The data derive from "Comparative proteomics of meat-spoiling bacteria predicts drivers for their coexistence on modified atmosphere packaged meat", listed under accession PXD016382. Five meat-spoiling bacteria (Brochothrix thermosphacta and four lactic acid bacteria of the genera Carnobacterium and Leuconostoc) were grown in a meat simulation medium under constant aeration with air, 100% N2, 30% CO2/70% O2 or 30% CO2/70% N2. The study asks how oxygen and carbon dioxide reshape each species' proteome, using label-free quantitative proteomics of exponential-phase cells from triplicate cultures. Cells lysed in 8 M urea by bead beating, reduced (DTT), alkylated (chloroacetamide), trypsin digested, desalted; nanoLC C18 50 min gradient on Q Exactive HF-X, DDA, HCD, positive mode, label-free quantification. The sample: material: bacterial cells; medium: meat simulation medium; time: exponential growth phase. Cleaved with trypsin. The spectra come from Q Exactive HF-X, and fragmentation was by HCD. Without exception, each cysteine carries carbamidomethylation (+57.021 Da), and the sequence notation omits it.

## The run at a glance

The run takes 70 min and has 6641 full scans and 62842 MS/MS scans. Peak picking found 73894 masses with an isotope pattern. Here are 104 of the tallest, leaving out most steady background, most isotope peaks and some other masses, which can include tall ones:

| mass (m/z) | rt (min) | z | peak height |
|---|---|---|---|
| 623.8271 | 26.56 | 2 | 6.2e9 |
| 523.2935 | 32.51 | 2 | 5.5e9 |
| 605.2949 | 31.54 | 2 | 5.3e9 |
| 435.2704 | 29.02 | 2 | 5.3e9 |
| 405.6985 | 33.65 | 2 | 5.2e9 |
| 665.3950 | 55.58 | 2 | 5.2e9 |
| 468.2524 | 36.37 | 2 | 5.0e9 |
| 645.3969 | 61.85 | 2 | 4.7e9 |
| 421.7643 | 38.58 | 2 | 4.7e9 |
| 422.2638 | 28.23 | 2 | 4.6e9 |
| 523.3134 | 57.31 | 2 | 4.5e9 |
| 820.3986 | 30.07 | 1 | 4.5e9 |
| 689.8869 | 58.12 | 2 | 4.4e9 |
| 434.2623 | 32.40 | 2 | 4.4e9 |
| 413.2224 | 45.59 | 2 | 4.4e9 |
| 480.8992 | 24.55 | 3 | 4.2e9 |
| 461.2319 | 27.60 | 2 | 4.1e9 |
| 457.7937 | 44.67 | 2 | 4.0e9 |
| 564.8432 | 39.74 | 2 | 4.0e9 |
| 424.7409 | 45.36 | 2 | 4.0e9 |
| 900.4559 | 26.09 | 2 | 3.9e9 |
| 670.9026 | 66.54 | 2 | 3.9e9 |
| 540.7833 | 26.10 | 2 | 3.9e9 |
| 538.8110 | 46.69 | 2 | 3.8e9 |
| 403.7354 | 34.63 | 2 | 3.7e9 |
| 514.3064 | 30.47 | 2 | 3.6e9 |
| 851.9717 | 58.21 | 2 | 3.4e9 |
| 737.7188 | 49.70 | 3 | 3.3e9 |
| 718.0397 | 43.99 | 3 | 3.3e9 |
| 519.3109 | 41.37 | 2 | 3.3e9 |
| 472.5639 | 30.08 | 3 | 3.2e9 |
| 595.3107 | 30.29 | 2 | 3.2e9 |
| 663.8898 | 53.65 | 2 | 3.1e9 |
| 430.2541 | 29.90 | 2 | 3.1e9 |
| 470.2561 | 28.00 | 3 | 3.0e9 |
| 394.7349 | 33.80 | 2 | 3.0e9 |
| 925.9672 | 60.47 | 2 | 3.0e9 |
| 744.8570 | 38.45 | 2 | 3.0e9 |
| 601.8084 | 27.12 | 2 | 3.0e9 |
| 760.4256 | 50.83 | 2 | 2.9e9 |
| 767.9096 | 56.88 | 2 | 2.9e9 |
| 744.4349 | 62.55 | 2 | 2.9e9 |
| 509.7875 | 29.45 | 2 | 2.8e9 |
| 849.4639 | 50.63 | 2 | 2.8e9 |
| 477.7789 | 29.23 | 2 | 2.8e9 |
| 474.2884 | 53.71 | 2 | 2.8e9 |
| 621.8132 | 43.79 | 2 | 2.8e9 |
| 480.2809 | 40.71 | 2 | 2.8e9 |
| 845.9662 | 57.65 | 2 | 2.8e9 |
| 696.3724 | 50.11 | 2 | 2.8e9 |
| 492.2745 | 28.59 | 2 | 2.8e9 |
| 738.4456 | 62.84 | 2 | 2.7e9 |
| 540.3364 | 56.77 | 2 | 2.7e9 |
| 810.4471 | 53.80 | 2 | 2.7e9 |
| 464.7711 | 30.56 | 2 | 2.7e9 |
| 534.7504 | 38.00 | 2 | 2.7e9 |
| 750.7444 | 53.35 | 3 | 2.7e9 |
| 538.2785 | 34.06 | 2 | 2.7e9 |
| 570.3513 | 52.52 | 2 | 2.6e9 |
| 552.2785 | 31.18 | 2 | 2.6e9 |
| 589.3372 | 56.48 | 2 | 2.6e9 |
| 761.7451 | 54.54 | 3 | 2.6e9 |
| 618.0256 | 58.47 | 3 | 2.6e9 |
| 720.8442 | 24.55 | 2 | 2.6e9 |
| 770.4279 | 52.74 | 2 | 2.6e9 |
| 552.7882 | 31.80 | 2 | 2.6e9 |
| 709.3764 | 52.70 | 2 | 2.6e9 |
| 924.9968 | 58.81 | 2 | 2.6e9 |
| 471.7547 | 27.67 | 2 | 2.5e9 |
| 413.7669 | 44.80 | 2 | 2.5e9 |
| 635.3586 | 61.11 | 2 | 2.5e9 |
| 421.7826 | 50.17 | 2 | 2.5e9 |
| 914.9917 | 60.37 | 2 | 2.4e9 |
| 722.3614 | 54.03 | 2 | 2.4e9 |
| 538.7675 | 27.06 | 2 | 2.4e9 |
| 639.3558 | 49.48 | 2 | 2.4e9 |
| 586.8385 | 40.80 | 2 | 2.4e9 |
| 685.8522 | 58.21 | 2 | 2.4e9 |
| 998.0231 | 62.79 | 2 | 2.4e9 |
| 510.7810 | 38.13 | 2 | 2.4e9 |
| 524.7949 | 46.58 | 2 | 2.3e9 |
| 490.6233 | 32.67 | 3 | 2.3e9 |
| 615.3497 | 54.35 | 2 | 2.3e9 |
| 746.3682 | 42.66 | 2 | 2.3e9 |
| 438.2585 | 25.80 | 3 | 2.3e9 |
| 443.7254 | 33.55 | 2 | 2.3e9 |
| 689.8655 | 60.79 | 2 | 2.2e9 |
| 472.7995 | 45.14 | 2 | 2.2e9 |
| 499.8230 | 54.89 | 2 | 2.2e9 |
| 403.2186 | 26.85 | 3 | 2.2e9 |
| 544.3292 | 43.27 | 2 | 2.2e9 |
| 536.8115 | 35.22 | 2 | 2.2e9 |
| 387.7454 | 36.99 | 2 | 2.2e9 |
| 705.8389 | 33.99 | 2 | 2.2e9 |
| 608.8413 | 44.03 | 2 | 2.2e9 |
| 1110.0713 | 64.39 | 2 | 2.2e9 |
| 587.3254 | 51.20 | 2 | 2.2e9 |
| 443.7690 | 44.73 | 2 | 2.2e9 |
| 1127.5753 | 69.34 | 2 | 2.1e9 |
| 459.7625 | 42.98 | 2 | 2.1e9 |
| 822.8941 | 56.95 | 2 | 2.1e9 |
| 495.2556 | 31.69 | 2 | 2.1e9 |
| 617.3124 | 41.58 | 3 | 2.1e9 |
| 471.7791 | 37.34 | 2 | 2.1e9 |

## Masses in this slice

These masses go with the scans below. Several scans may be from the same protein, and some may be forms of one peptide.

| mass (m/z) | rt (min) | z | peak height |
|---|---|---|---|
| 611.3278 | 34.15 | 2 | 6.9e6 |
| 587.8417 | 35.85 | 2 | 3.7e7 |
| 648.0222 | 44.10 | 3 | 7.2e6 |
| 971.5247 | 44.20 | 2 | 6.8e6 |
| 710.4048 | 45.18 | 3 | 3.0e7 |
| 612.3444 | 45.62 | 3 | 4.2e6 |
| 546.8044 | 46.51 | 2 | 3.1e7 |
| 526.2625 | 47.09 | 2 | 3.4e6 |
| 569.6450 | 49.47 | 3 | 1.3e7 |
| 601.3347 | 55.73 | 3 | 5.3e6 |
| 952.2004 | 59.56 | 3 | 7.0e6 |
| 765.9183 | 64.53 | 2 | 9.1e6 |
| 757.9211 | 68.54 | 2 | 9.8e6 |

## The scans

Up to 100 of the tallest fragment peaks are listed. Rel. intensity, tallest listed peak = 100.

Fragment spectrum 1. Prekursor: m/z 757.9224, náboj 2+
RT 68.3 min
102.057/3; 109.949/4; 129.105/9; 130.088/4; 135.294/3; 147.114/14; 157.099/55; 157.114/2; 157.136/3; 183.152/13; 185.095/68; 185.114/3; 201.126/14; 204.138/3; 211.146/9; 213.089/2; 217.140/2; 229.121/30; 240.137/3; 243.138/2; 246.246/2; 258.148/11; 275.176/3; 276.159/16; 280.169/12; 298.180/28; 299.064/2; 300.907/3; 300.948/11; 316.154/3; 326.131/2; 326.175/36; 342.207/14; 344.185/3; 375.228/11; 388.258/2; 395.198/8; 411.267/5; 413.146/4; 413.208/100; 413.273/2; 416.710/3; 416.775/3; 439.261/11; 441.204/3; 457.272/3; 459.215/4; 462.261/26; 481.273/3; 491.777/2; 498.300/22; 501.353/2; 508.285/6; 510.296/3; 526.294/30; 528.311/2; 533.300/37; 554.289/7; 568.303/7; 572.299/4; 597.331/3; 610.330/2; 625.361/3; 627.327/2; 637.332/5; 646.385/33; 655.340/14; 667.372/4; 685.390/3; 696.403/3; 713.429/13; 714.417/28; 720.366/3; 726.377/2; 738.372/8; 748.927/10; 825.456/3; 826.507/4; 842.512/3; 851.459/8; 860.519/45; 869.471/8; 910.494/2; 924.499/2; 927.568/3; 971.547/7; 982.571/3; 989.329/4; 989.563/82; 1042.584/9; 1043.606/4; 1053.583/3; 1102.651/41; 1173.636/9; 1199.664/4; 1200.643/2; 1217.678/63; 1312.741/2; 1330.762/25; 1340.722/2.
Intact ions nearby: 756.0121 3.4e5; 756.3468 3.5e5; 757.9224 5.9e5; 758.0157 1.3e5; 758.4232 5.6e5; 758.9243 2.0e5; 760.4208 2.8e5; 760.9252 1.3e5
Peptide call: DLLMDTLPDLLAGK - good
From: Methionyl-tRNA formyltransferase (fmt, A0AAW9KB52)
Ions assigned: y1 at 147.114 | y2 at 204.138 | y3 at 275.176 | y4 at 388.258 | y5 at 501.353 | y7 at 713.429 | y8 at 826.507 | y9 at 927.568 | y10 at 1042.584 | y11 at 1173.636 | b2 at 229.121 | b3 at 342.207 | y1-H2O at 129.105 | y1-NH3 at 130.088 | y3-NH3 at 258.148 | y7-NH3 at 696.403 | a2 at 201.126 | prec-H2O^2 at 748.927

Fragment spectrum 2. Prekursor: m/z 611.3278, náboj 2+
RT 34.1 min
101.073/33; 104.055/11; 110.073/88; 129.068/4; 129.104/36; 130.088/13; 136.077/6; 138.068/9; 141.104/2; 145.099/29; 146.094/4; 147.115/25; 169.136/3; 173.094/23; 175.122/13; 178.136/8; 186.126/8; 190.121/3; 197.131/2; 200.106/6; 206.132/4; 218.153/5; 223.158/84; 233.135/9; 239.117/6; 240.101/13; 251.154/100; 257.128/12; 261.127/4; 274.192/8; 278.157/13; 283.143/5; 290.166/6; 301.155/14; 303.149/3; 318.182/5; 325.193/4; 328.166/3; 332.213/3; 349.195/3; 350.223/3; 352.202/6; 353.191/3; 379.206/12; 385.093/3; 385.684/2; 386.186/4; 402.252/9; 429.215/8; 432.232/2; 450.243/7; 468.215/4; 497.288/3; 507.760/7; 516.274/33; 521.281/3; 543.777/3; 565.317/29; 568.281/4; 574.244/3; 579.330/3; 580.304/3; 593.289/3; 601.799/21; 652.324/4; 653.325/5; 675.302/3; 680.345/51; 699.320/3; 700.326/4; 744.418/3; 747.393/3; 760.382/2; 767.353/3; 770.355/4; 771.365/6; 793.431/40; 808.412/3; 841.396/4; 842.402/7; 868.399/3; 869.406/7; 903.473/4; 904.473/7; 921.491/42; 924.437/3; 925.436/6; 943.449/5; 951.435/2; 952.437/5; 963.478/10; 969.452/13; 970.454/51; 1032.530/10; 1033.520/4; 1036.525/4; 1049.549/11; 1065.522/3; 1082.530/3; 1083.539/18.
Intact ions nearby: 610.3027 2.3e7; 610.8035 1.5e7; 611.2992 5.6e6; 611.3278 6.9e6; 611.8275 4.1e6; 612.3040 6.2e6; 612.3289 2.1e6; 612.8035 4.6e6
Peptide call: TAQQIDYQVR - good
From: Methionyl-tRNA formyltransferase (fmt, A0AAW9KB52)
Ions assigned: y1 at 175.122 | y2 at 274.192 | y3 at 402.252 | y4 at 565.317 | y5 at 680.345 | y6 at 793.431 | y7 at 921.491 | y8 at 1049.549 | b2 at 173.094 | b3 at 301.155 | b4 at 429.215 | y7-H2O at 903.473 | y7-NH3 at 904.473 | y8-NH3 at 1032.530 | y8-H2O^2 at 516.274 | b3-H2O at 283.143 | a2 at 145.099 | internal-AQQ at 328.166 | Imm-Q at 101.073 | Imm-Y at 136.077
Apparently also in the isolation window: HLTTDMAATMK [z=2] - y1 at 147.115 | b2 at 251.154 | y2 at 278.157 | b3 at 352.202 | y3 at 379.206 | y4 at 450.243 | y5 at 521.281 | b5 at 568.281 | y6 at 652.324 | b6 at 699.320 | y7 at 767.353 | b8 at 841.396 | y8 at 868.399 | y9 at 969.452 | y10 at 1082.530

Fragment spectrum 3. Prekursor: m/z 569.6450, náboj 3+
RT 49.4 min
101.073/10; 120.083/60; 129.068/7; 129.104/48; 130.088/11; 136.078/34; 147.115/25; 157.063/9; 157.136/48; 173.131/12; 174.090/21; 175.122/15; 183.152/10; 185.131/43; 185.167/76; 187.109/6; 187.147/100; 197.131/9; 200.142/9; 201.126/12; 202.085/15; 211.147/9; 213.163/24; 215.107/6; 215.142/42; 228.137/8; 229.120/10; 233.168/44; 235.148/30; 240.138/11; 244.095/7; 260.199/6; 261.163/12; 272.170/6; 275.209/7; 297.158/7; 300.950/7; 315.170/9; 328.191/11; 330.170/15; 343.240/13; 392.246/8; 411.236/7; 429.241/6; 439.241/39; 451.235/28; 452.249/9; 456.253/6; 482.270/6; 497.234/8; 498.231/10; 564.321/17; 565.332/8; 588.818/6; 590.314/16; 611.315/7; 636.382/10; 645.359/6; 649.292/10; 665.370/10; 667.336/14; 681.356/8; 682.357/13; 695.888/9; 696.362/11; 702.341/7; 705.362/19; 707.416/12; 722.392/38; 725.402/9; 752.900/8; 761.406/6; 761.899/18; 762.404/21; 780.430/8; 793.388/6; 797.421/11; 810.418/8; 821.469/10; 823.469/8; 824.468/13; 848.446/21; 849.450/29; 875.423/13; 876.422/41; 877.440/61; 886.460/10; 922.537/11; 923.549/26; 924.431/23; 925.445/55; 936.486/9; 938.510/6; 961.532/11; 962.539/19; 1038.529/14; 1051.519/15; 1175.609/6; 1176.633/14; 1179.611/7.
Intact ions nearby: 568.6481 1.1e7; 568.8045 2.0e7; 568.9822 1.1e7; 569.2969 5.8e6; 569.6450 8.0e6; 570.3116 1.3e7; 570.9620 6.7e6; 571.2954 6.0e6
Peptide call: LAITEKDDVGTLFER - firm
From: Methionyl-tRNA formyltransferase (fmt, A0AAW9KB52)
Ions assigned: y1 at 175.122 | y3 at 451.235 | y4 at 564.321 | y5 at 665.370 | y6 at 722.392 | y7 at 821.469 | y7^2 at 411.236 | y8 at 936.486 | y9 at 1051.519 | y10 at 1179.611 | y10^2 at 590.314 | y12^2 at 705.362 | y13^2 at 761.899 | y14^2 at 797.421 | b2 at 185.131 | b8 at 886.460 | y12-H2O^2 at 696.362 | y13-H2O^2 at 752.900 | a2 at 157.136 | Imm-F at 120.083 | y13^2+i at 762.404

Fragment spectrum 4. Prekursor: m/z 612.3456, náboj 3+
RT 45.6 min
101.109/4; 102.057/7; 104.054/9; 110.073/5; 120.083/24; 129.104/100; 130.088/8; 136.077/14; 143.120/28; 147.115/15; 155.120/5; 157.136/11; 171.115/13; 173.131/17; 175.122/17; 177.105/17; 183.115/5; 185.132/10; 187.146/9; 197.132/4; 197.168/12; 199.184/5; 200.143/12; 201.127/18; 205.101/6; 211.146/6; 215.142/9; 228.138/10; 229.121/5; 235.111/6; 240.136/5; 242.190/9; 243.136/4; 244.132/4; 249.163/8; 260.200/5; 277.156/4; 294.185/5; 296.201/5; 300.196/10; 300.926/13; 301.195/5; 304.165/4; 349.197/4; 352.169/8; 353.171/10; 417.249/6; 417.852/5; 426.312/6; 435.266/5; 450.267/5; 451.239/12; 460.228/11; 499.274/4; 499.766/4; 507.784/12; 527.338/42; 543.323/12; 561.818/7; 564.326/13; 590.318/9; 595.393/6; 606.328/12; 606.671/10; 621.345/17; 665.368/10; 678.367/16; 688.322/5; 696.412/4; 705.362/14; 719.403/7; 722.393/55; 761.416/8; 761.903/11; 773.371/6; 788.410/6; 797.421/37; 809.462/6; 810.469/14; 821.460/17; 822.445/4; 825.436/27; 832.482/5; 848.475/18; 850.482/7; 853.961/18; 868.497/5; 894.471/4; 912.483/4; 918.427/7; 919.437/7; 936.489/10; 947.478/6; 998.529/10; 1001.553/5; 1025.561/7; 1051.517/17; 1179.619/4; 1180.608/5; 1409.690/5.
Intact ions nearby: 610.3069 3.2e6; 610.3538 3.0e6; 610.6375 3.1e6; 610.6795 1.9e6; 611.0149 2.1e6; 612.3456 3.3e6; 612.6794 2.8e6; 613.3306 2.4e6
Relative to scan 3, the neutral mass is about 128.10 Da heavier. The peaks in common include that scan's y7, y8, y9, y10, y10^2, y12^2, y13^2 and y14^2.
Peptide call: KLAITEKDDVGTLFER - firm
From: Methionyl-tRNA formyltransferase (fmt, A0AAW9KB52)
Ions assigned: y1 at 175.122 | y2 at 304.165 | y3 at 451.239 | y4 at 564.326 | y5 at 665.368 | y6 at 722.393 | y7 at 821.460 | y8 at 936.489 | y9 at 1051.517 | y10 at 1179.619 | y10^2 at 590.318 | y12 at 1409.690 | y12^2 at 705.362 | y13^2 at 761.903 | y14^2 at 797.421 | y15^2 at 853.961 | b2 at 242.190 | b4 at 426.312 | b8^2 at 450.267 | b9^2 at 507.784 | y8-NH3^2 at 460.228 | y14-H2O^2 at 788.410 | b3-NH3 at 296.201 | b9-NH3^2 at 499.274 | b15-NH3^2 at 822.445 | a1 at 101.109 | prec-H2O^3 at 606.328 | prec-NH3^3 at 606.671 | Imm-E at 102.057 | Imm-F at 120.083

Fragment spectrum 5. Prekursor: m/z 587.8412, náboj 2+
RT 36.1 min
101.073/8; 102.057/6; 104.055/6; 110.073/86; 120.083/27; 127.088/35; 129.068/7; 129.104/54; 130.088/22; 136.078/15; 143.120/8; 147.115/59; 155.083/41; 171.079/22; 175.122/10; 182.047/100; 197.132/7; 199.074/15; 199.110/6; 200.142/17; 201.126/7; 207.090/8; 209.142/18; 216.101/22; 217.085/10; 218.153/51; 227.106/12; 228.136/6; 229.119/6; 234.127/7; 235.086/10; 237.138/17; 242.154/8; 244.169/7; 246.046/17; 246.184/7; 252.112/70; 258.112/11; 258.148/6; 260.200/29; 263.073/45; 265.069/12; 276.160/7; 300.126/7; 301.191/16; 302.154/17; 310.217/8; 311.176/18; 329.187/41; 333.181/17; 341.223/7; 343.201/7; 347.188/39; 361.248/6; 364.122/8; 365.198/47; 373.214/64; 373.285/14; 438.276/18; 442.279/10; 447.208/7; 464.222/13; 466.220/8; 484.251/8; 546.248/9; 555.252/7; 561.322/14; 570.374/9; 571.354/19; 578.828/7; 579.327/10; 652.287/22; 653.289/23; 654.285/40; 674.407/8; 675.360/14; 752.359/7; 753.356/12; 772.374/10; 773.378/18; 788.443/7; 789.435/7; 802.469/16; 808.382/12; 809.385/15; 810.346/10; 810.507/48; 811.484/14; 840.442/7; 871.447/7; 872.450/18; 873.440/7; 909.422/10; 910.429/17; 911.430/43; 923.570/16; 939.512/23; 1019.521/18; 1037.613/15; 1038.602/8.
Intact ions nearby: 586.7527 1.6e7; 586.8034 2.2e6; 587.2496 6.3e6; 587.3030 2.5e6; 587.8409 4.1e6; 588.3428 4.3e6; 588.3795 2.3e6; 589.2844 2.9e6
Peptide call: HNIPVLQPEK - firm
From: Methionyl-tRNA formyltransferase (fmt, A0AAW9KB52)
Ions assigned: y1 at 147.115 | y2 at 276.160 | y3 at 373.214 | y8 at 923.570 | y9 at 1037.613 | b2 at 252.112 | b3 at 365.198 | b5 at 561.322 | b6 at 674.407 | b7 at 802.469 | y1-H2O at 129.104 | y1-NH3 at 130.088 | y2-H2O at 258.148 | y4-NH3 at 484.251 | b2-NH3 at 235.086 | b3-H2O at 347.188 | prec-NH3^2 at 579.327 | internal-IPV at 310.217 | internal-VLQ at 341.223 | internal-PVLQ at 438.276 | Imm-Q at 101.073 | Imm-E at 102.057 | Imm-H at 110.073
Apparently also in the isolation window: DM[Oxidation]TGVGMMDAK [z=2] - y2 at 218.153 | b2 at 263.073 | y3 at 333.181 | b3 at 364.122 | y4 at 464.222 | y6 at 652.287 | y8 at 808.382

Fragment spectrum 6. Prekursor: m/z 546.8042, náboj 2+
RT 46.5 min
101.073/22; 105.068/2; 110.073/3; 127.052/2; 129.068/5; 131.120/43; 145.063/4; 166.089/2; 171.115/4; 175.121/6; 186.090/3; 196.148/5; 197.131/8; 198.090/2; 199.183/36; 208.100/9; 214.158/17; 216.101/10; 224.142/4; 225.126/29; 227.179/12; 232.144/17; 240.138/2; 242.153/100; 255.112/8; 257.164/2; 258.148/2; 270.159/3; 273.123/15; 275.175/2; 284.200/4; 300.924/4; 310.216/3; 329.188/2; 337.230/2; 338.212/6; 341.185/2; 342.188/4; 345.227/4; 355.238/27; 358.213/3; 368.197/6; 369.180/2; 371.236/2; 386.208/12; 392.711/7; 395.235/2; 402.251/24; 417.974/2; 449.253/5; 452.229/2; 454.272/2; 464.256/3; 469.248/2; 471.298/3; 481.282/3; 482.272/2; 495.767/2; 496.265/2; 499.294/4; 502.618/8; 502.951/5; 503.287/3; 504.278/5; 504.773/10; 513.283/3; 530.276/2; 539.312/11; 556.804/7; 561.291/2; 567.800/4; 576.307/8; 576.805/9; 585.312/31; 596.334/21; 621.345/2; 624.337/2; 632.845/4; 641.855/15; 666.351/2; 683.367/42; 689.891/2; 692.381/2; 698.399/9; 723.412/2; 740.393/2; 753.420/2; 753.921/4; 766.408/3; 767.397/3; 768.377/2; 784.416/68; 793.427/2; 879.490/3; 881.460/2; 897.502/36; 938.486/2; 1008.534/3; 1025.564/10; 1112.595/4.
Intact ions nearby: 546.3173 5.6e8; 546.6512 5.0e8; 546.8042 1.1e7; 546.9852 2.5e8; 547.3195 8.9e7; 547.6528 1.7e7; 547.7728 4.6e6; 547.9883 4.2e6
Peptide call: GQLTAGEFLR via the M+1 peak - speculative
From: Methionyl-tRNA formyltransferase (fmt, A0AAW9KB52), if the peptide is right
Ions assigned: y1 at 175.121 | y5 at 621.345 | y6 at 692.381 | y7 at 793.427 | b2 at 186.090 | Imm-Q at 101.073

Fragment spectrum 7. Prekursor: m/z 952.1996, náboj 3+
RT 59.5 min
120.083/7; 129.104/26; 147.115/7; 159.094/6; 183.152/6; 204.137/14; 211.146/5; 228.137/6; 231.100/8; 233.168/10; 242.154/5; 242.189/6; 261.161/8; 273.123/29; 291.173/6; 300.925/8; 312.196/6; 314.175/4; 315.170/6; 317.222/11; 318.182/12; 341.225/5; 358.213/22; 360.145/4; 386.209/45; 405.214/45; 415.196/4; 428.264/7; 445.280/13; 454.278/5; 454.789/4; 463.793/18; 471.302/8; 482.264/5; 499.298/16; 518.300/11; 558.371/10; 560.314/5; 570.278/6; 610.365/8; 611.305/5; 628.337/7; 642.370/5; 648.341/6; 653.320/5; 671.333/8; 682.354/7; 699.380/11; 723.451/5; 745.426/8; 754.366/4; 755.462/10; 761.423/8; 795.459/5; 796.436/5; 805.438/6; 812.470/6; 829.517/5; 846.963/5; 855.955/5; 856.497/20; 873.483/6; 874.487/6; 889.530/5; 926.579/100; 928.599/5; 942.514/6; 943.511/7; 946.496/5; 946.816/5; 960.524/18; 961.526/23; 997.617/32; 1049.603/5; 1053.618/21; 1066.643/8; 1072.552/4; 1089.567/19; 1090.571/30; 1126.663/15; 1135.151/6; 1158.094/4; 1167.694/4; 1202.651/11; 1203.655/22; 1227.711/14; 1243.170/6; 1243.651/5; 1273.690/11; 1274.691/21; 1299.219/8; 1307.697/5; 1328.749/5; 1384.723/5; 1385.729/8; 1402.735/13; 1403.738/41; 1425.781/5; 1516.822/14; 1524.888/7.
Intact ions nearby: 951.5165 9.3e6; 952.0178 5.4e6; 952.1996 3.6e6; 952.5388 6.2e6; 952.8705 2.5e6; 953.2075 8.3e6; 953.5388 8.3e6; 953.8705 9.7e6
Peptide call: LKLWDVTPITEETTTEAPGTIIQLGK - firm
From: Methionyl-tRNA formyltransferase (fmt, A0AAW9KB52)
Ions assigned: y1 at 147.115 | y2 at 204.137 | y3 at 317.222 | y4 at 445.280 | y5 at 558.371 | y8 at 829.517 | y9 at 926.579 | y9^2 at 463.793 | y10 at 997.617 | y11 at 1126.663 | y12 at 1227.711 | y13 at 1328.749 | b2 at 242.189 | b6 at 755.462 | b7 at 856.497 | b9 at 1066.643 | b10 at 1167.694 | b12 at 1425.781 | y1-H2O at 129.104 | y9-H2O^2 at 454.789 | y18-H2O^2 at 942.514 | b14-H2O^2 at 805.438 | b15-H2O^2 at 855.955 | internal-TPI at 312.196 | internal-TEE at 360.145 | internal-PGTIIQ at 610.365 | internal-PITEET at 671.333 | Imm-W at 159.094
Apparently also in the isolation window: ASNLIEALESQNLISGNK [z=2] - y2 at 261.161 | b3 at 273.123 | y3 at 318.182 | b4 at 386.209 | y4 at 405.214 | b5 at 499.298 | y5 at 518.300 | b6 at 628.337 | b7 at 699.380 | y7 at 745.426 | y9 at 960.524 | y10 at 1089.567 | y11 at 1202.651 | y12 at 1273.690 | y13 at 1402.735

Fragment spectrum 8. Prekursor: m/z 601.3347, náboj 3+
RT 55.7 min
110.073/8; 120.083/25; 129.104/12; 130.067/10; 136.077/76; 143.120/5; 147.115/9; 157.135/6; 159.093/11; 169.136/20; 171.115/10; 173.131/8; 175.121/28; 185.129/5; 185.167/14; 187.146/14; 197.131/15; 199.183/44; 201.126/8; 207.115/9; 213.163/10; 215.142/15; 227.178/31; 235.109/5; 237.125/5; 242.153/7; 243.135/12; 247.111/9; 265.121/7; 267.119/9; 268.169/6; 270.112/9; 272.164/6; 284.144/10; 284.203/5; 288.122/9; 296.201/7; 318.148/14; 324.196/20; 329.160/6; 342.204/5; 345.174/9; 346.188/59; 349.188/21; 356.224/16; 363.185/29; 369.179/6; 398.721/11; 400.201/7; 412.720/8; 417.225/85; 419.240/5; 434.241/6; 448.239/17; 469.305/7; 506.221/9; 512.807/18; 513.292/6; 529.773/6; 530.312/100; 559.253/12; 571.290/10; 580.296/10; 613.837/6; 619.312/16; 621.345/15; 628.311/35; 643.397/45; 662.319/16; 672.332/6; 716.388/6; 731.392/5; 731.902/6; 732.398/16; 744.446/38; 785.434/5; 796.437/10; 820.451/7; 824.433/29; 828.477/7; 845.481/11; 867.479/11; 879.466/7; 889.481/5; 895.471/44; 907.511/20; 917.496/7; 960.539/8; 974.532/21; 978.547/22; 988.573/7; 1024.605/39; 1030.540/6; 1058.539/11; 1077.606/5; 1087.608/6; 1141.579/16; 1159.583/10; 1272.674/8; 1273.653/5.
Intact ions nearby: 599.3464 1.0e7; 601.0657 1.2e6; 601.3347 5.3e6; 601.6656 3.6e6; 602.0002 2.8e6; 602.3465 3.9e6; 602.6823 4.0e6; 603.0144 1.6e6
Peptide call: GMRPWPVAYTLLAGNR - good
From: Methionyl-tRNA formyltransferase (fmt, A0AAW9KB52)
Ions assigned: y1 at 175.121 | y3 at 346.188 | y4 at 417.225 | y5 at 530.312 | y6 at 643.397 | y7 at 744.446 | y8 at 907.511 | y9 at 978.547 | b3 at 345.174 | b5 at 628.311 | b6^2 at 363.185 | b7 at 824.433 | b7^2 at 412.720 | b8 at 895.471 | b8^2 at 448.239 | b9 at 1058.539 | b9^2 at 529.773 | b10 at 1159.583 | b10^2 at 580.296 | b11 at 1272.674 | y3-NH3 at 329.160 | y4-NH3 at 400.201 | y9-H2O at 960.539 | b10-H2O at 1141.579 | b10-H2O^2 at 571.290 | a7 at 796.437 | a8 at 867.479 | a9 at 1030.540 | internal-VA-CO at 143.120 | internal-LA-CO at 157.135 | internal-PV-CO at 169.136 | internal-VA at 171.115 | internal-LA at 185.129 | internal-TL-CO at 187.146 | internal-PV at 197.131 | internal-LL-CO at 199.183 | internal-AY-CO at 207.115 | internal-TL at 215.142 | internal-LL at 227.178 | internal-AY at 235.109 | internal-YT-CO at 237.125 | internal-LAG at 242.153 | internal-YT-H2O at 247.111 | internal-YT at 265.121 | internal-PVA at 268.169 | internal-PW at 284.144 | Imm-Y at 136.077 | Imm-W at 159.093

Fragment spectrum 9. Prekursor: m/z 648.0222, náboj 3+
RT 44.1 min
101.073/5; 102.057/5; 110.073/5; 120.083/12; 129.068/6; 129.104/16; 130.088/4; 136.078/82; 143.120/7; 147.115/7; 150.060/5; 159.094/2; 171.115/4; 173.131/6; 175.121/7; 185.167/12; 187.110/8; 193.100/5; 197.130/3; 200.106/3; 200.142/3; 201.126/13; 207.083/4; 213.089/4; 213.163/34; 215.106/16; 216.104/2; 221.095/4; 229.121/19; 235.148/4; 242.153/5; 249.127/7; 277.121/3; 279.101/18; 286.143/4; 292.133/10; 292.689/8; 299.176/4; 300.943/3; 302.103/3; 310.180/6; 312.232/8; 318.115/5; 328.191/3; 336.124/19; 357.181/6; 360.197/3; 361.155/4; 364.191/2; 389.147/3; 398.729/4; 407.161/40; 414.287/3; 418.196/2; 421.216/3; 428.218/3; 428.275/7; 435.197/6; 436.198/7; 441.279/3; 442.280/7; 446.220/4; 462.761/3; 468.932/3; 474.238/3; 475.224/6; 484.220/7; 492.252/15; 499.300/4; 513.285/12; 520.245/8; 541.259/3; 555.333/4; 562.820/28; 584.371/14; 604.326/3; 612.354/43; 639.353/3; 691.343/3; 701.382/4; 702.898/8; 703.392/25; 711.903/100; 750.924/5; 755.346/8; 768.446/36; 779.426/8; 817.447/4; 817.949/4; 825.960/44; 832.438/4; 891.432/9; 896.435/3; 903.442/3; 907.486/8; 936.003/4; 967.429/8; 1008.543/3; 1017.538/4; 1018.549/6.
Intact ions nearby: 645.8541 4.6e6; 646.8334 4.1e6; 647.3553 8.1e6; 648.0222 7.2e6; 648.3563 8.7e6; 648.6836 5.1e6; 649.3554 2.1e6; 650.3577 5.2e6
Peptide call: AGYDIQAVVTQPDRPVGR - good
From: Methionyl-tRNA formyltransferase (fmt, A0AAW9KB52)
Ions assigned: y1 at 175.121 | y5 at 584.371 | y5^2 at 292.689 | y7^2 at 398.729 | y8^2 at 462.761 | y9^2 at 513.285 | y10^2 at 562.820 | y11^2 at 612.354 | y13^2 at 711.903 | y14^2 at 768.446 | y15^2 at 825.960 | y16^2 at 907.486 | y17^2 at 936.003 | b2 at 129.068 | b3 at 292.133 | b4 at 407.161 | b5 at 520.245 | y7-NH3 at 779.426 | y9-NH3 at 1008.543 | y13-H2O^2 at 702.898 | y13-NH3^2 at 703.392 | y15-NH3^2 at 817.447 | b4-H2O at 389.147 | a2 at 101.073 | a5 at 492.252 | internal-AV-CO at 143.120 | internal-AV at 171.115 | internal-VT-CO at 173.131 | internal-GY-CO at 193.100 | internal-PV at 197.130 | internal-QA at 200.106 | internal-VT at 201.126 | internal-PD at 213.089 | internal-GY at 221.095 | internal-DI at 229.121 | internal-IQ at 242.153 | internal-YD at 279.101 | internal-QAV at 299.176 | internal-GYD at 336.124 | internal-DIQ at 357.181 | internal-DIQA at 428.218 | Imm-Y at 136.078 | y15-NH3^2+i at 817.949

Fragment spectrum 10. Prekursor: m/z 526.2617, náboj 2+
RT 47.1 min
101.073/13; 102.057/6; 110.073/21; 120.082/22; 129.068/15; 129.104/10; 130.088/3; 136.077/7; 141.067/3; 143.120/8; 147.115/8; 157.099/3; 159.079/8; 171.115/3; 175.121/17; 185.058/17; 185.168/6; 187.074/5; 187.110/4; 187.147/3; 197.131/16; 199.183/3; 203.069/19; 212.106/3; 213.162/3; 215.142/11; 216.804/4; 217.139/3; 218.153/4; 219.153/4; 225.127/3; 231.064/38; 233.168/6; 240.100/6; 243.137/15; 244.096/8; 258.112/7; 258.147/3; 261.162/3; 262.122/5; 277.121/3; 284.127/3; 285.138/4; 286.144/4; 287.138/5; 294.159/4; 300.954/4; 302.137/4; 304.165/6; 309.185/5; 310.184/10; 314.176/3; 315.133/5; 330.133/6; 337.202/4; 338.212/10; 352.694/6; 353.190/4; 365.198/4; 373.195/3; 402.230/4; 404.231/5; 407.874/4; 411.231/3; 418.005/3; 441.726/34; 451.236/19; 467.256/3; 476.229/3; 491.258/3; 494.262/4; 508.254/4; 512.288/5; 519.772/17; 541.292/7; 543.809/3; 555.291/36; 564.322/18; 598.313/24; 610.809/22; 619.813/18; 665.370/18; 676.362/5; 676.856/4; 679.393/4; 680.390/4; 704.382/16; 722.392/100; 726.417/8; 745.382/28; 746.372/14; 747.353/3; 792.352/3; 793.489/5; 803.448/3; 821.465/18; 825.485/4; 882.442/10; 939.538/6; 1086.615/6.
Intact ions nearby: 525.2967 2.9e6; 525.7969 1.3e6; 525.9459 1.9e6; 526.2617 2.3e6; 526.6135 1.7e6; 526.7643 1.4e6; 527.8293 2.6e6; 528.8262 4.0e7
Against scan 3, this peptide measures about 655.40 Da lighter. The peaks in common include that scan's y1, y3, y4, y5, y6, y7 and y7^2.
Peptide call: DDVGTLFER - firm
From: Methionyl-tRNA formyltransferase (fmt, A0AAW9KB52)
Ions assigned: y1 at 175.121 | y2 at 304.165 | y3 at 451.236 | y4 at 564.322 | y5 at 665.370 | y6 at 722.392 | y7 at 821.465 | y7^2 at 411.231 | b2 at 231.064 | b3 at 330.133 | y2-NH3 at 287.138 | y6-H2O at 704.382 | y6-H2O^2 at 352.694 | y6-NH3^2 at 353.190 | y7-H2O at 803.448 | y7-H2O^2 at 402.230 | a2 at 203.069 | a3 at 302.137 | internal-VGT at 258.147 | internal-TLFE at 491.258 | Imm-E at 102.057 | Imm-F at 120.082

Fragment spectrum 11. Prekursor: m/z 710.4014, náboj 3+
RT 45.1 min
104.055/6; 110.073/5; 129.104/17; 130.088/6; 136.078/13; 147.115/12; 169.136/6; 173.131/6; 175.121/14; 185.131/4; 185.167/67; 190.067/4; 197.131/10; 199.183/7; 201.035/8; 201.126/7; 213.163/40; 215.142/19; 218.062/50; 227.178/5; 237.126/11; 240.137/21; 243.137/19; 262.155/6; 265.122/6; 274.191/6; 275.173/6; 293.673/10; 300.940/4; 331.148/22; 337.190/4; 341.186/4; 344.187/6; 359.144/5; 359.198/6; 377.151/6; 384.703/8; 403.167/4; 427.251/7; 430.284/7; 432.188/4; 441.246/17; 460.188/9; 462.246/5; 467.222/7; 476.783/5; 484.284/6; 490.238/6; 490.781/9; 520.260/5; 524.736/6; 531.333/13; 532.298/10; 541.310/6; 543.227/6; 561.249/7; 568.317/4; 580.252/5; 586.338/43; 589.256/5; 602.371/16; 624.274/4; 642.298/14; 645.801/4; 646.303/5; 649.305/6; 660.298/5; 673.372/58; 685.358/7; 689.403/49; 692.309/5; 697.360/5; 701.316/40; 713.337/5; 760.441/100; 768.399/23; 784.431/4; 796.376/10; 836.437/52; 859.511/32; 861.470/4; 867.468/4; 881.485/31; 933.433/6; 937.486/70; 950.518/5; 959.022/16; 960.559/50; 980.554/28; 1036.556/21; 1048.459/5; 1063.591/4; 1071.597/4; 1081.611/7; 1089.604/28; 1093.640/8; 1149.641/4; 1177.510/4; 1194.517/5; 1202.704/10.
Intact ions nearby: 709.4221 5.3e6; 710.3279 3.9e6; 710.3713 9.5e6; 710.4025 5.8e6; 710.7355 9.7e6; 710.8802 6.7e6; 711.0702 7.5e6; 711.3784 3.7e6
Peptide call: IVPVKQDEALVTYSPNISR - firm
From: Methionyl-tRNA formyltransferase (fmt, A0AAW9KB52)
Ions assigned: y1 at 175.121 | y2 at 262.155 | y5 at 586.338 | y5^2 at 293.673 | y6 at 673.372 | y6^2 at 337.190 | y7 at 836.437 | y8 at 937.486 | y9 at 1036.556 | y10 at 1149.641 | y17^2 at 959.022 | b2 at 213.163 | b9 at 980.554 | b9^2 at 490.781 | b10 at 1093.640 | a2 at 185.167 | internal-PVKQD at 568.317 | internal-PVKQDE at 697.360 | Imm-Y at 136.078

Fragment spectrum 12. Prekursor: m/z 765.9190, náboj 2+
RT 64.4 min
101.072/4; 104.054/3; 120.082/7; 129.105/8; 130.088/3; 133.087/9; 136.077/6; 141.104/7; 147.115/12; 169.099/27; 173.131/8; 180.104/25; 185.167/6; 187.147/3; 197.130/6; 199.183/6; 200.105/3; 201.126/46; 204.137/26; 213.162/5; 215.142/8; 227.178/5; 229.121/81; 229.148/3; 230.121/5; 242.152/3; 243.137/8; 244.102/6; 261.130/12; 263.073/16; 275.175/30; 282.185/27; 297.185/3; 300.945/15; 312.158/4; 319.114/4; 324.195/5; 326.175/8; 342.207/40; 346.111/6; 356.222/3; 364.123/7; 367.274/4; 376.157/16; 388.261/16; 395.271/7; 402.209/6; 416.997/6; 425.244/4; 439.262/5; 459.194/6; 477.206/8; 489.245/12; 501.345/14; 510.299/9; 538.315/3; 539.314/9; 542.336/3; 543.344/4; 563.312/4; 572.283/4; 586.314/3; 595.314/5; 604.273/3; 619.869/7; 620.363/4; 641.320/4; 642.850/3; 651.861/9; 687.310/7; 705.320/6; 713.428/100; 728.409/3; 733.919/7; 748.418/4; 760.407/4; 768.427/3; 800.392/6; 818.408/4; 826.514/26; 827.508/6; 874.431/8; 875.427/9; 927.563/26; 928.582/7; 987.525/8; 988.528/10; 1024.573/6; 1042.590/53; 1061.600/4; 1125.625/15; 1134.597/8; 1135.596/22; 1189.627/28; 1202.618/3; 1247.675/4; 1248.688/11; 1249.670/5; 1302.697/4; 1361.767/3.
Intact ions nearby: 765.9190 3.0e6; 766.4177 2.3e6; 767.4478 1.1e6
Compared with scan 1, this peptide measures about 15.99 Da heavier. Recurring here: scan 1's y2, y3, y4, y5, y7, y8, y9 and y10. Moved by the same mass: that scan's y11 to 1189.627.
Peptide call: DLLM[Oxidation]DTLPDLLAGK - firm
From: Methionyl-tRNA formyltransferase (fmt, A0AAW9KB52)
Ions assigned: y1 at 147.115 | y2 at 204.137 | y3 at 275.175 | y4 at 388.261 | y5 at 501.345 | y7 at 713.428 | y8 at 826.514 | y9 at 927.563 | y10 at 1042.590 | y11 at 1189.627 | y11^2 at 595.314 | y12^2 at 651.861 | b2 at 229.121 | b3 at 342.207 | b4 at 489.245 | b5 at 604.273 | b6 at 705.320 | b7 at 818.408 | y1-H2O at 129.105 | y1-NH3 at 130.088 | y10-H2O at 1024.573 | y11-CH4SO at 1125.625 | y11-H2O^2 at 586.314 | y12-H2O^2 at 642.850 | b3-H2O at 324.195 | b4-CH4SO at 425.244 | b6-CH4SO at 641.320 | b6-H2O at 687.310 | b7-H2O at 800.392 | a2 at 201.126 | prec-CH4SO^2 at 733.919 | internal-TL-CO at 187.147 | internal-TL-H2O at 197.130 | internal-LL-CO at 199.183 | internal-TL at 215.142 | internal-LL at 227.178 | internal-LAG at 242.152 | internal-LM[Oxidation] at 261.130 | internal-M[Oxidation]D at 263.073 | internal-LPD at 326.175 | internal-M[Oxidation]DT-H2O at 346.111 | internal-M[Oxidation]DT at 364.123 | internal-LM[Oxidation]D at 376.157 | internal-LPDL at 439.262 | internal-LM[Oxidation]DT at 477.206 | internal-PDLLA at 510.299 | Imm-M at 104.054

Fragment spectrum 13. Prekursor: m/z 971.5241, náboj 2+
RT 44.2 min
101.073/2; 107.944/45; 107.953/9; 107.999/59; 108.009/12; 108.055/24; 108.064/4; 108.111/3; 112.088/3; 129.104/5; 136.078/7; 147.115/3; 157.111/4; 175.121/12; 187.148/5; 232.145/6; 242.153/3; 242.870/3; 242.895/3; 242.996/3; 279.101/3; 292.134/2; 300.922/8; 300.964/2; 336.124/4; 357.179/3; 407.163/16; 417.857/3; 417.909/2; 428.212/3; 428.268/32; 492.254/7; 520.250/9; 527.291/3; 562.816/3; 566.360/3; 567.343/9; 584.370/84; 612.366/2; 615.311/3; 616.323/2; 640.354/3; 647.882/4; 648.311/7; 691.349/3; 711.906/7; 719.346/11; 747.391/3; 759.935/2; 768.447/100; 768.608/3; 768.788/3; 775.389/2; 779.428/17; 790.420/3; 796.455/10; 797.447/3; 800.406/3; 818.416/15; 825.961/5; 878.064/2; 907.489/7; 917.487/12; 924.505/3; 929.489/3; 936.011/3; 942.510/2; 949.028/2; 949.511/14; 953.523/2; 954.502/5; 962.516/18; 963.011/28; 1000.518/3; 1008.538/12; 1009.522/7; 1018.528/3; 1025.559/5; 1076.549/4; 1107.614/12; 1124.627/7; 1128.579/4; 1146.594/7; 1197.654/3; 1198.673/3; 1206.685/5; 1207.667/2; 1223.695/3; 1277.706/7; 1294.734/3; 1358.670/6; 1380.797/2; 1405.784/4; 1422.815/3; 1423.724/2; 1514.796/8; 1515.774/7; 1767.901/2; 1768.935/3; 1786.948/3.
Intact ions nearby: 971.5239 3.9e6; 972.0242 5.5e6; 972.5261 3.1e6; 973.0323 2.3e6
Same neutral mass as scan 9, at another charge and at about the same time. The peaks in common include that scan's y5, y10^2, y11^2, y13^2, y14^2, y15^2, y16^2 and y17^2.
Peptide call: AGYDIQAVVTQPDRPVGR - firm
From: Methionyl-tRNA formyltransferase (fmt, A0AAW9KB52)
Ions assigned: y1 at 175.121 | y2 at 232.145 | y4 at 428.268 | y5 at 584.370 | y7 at 796.455 | y8 at 924.505 | y9 at 1025.559 | y10 at 1124.627 | y10^2 at 562.816 | y11 at 1223.695 | y11^2 at 612.366 | y12 at 1294.734 | y12^2 at 647.882 | y13 at 1422.815 | y13^2 at 711.906 | y14^2 at 768.447 | y15^2 at 825.961 | y16^2 at 907.489 | y17^2 at 936.011 | b3 at 292.134 | b4 at 407.163 | b5 at 520.250 | b6 at 648.311 | b7 at 719.346 | b8 at 818.416 | b9 at 917.487 | b10 at 1018.528 | b11 at 1146.594 | b13 at 1358.670 | b14 at 1514.796 | b17 at 1767.901 | y1-H2O at 157.111 | y5-NH3 at 567.343 | y7-NH3 at 779.428 | y9-NH3 at 1008.538 | y10-NH3 at 1107.614 | y11-NH3 at 1206.685 | y12-NH3 at 1277.706 | y13-NH3 at 1405.784 | y14-NH3^2 at 759.935 | b8-H2O at 800.406 | b10-H2O at 1000.518 | b11-H2O at 1128.579 | a2 at 101.073 | a5 at 492.254 | a7 at 691.349 | a8 at 790.420 | prec-H2O^2 at 962.516 | prec-NH3^2 at 963.011 | internal-IQ at 242.153 | internal-YD at 279.101 | internal-GYD at 336.124 | internal-DIQ at 357.179 | Imm-R-NH3 at 112.088 | Imm-Y at 136.078

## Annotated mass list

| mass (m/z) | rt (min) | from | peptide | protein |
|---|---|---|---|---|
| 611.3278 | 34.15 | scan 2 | TAQQIDYQVR | fmt |
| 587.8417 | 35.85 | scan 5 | HNIPVLQPEK | fmt |
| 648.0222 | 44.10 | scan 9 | AGYDIQAVVTQPDRPVGR | fmt |
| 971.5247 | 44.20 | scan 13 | AGYDIQAVVTQPDRPVGR | fmt |
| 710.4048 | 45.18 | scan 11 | IVPVKQDEALVTYSPNISR | fmt |
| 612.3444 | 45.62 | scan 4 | KLAITEKDDVGTLFER | fmt |
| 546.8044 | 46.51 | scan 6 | GQLTAGEFLR via the M+1 peak (only a guess) | fmt, if the peptide is right |
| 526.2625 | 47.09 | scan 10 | DDVGTLFER | fmt |
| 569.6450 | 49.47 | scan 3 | LAITEKDDVGTLFER | fmt |
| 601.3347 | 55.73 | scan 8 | GMRPWPVAYTLLAGNR | fmt |
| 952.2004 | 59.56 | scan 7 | LKLWDVTPITEETTTEAPGTIIQLGK | fmt |
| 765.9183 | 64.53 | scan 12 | DLLM[Oxidation]DTLPDLLAGK | fmt |
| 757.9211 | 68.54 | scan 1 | DLLMDTLPDLLAGK | fmt |

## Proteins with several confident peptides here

- Scans 1, 2, 3, 4, 5, 7, 8, 9, 10, 11, 12 and 13: 10 peptides of Methionyl-tRNA formyltransferase (fmt, A0AAW9KB52). These scans cover residues 23-40, 56-65, 153-168, 175-207 and 217-268 of its 317 residues. Scan 6 may belong here too.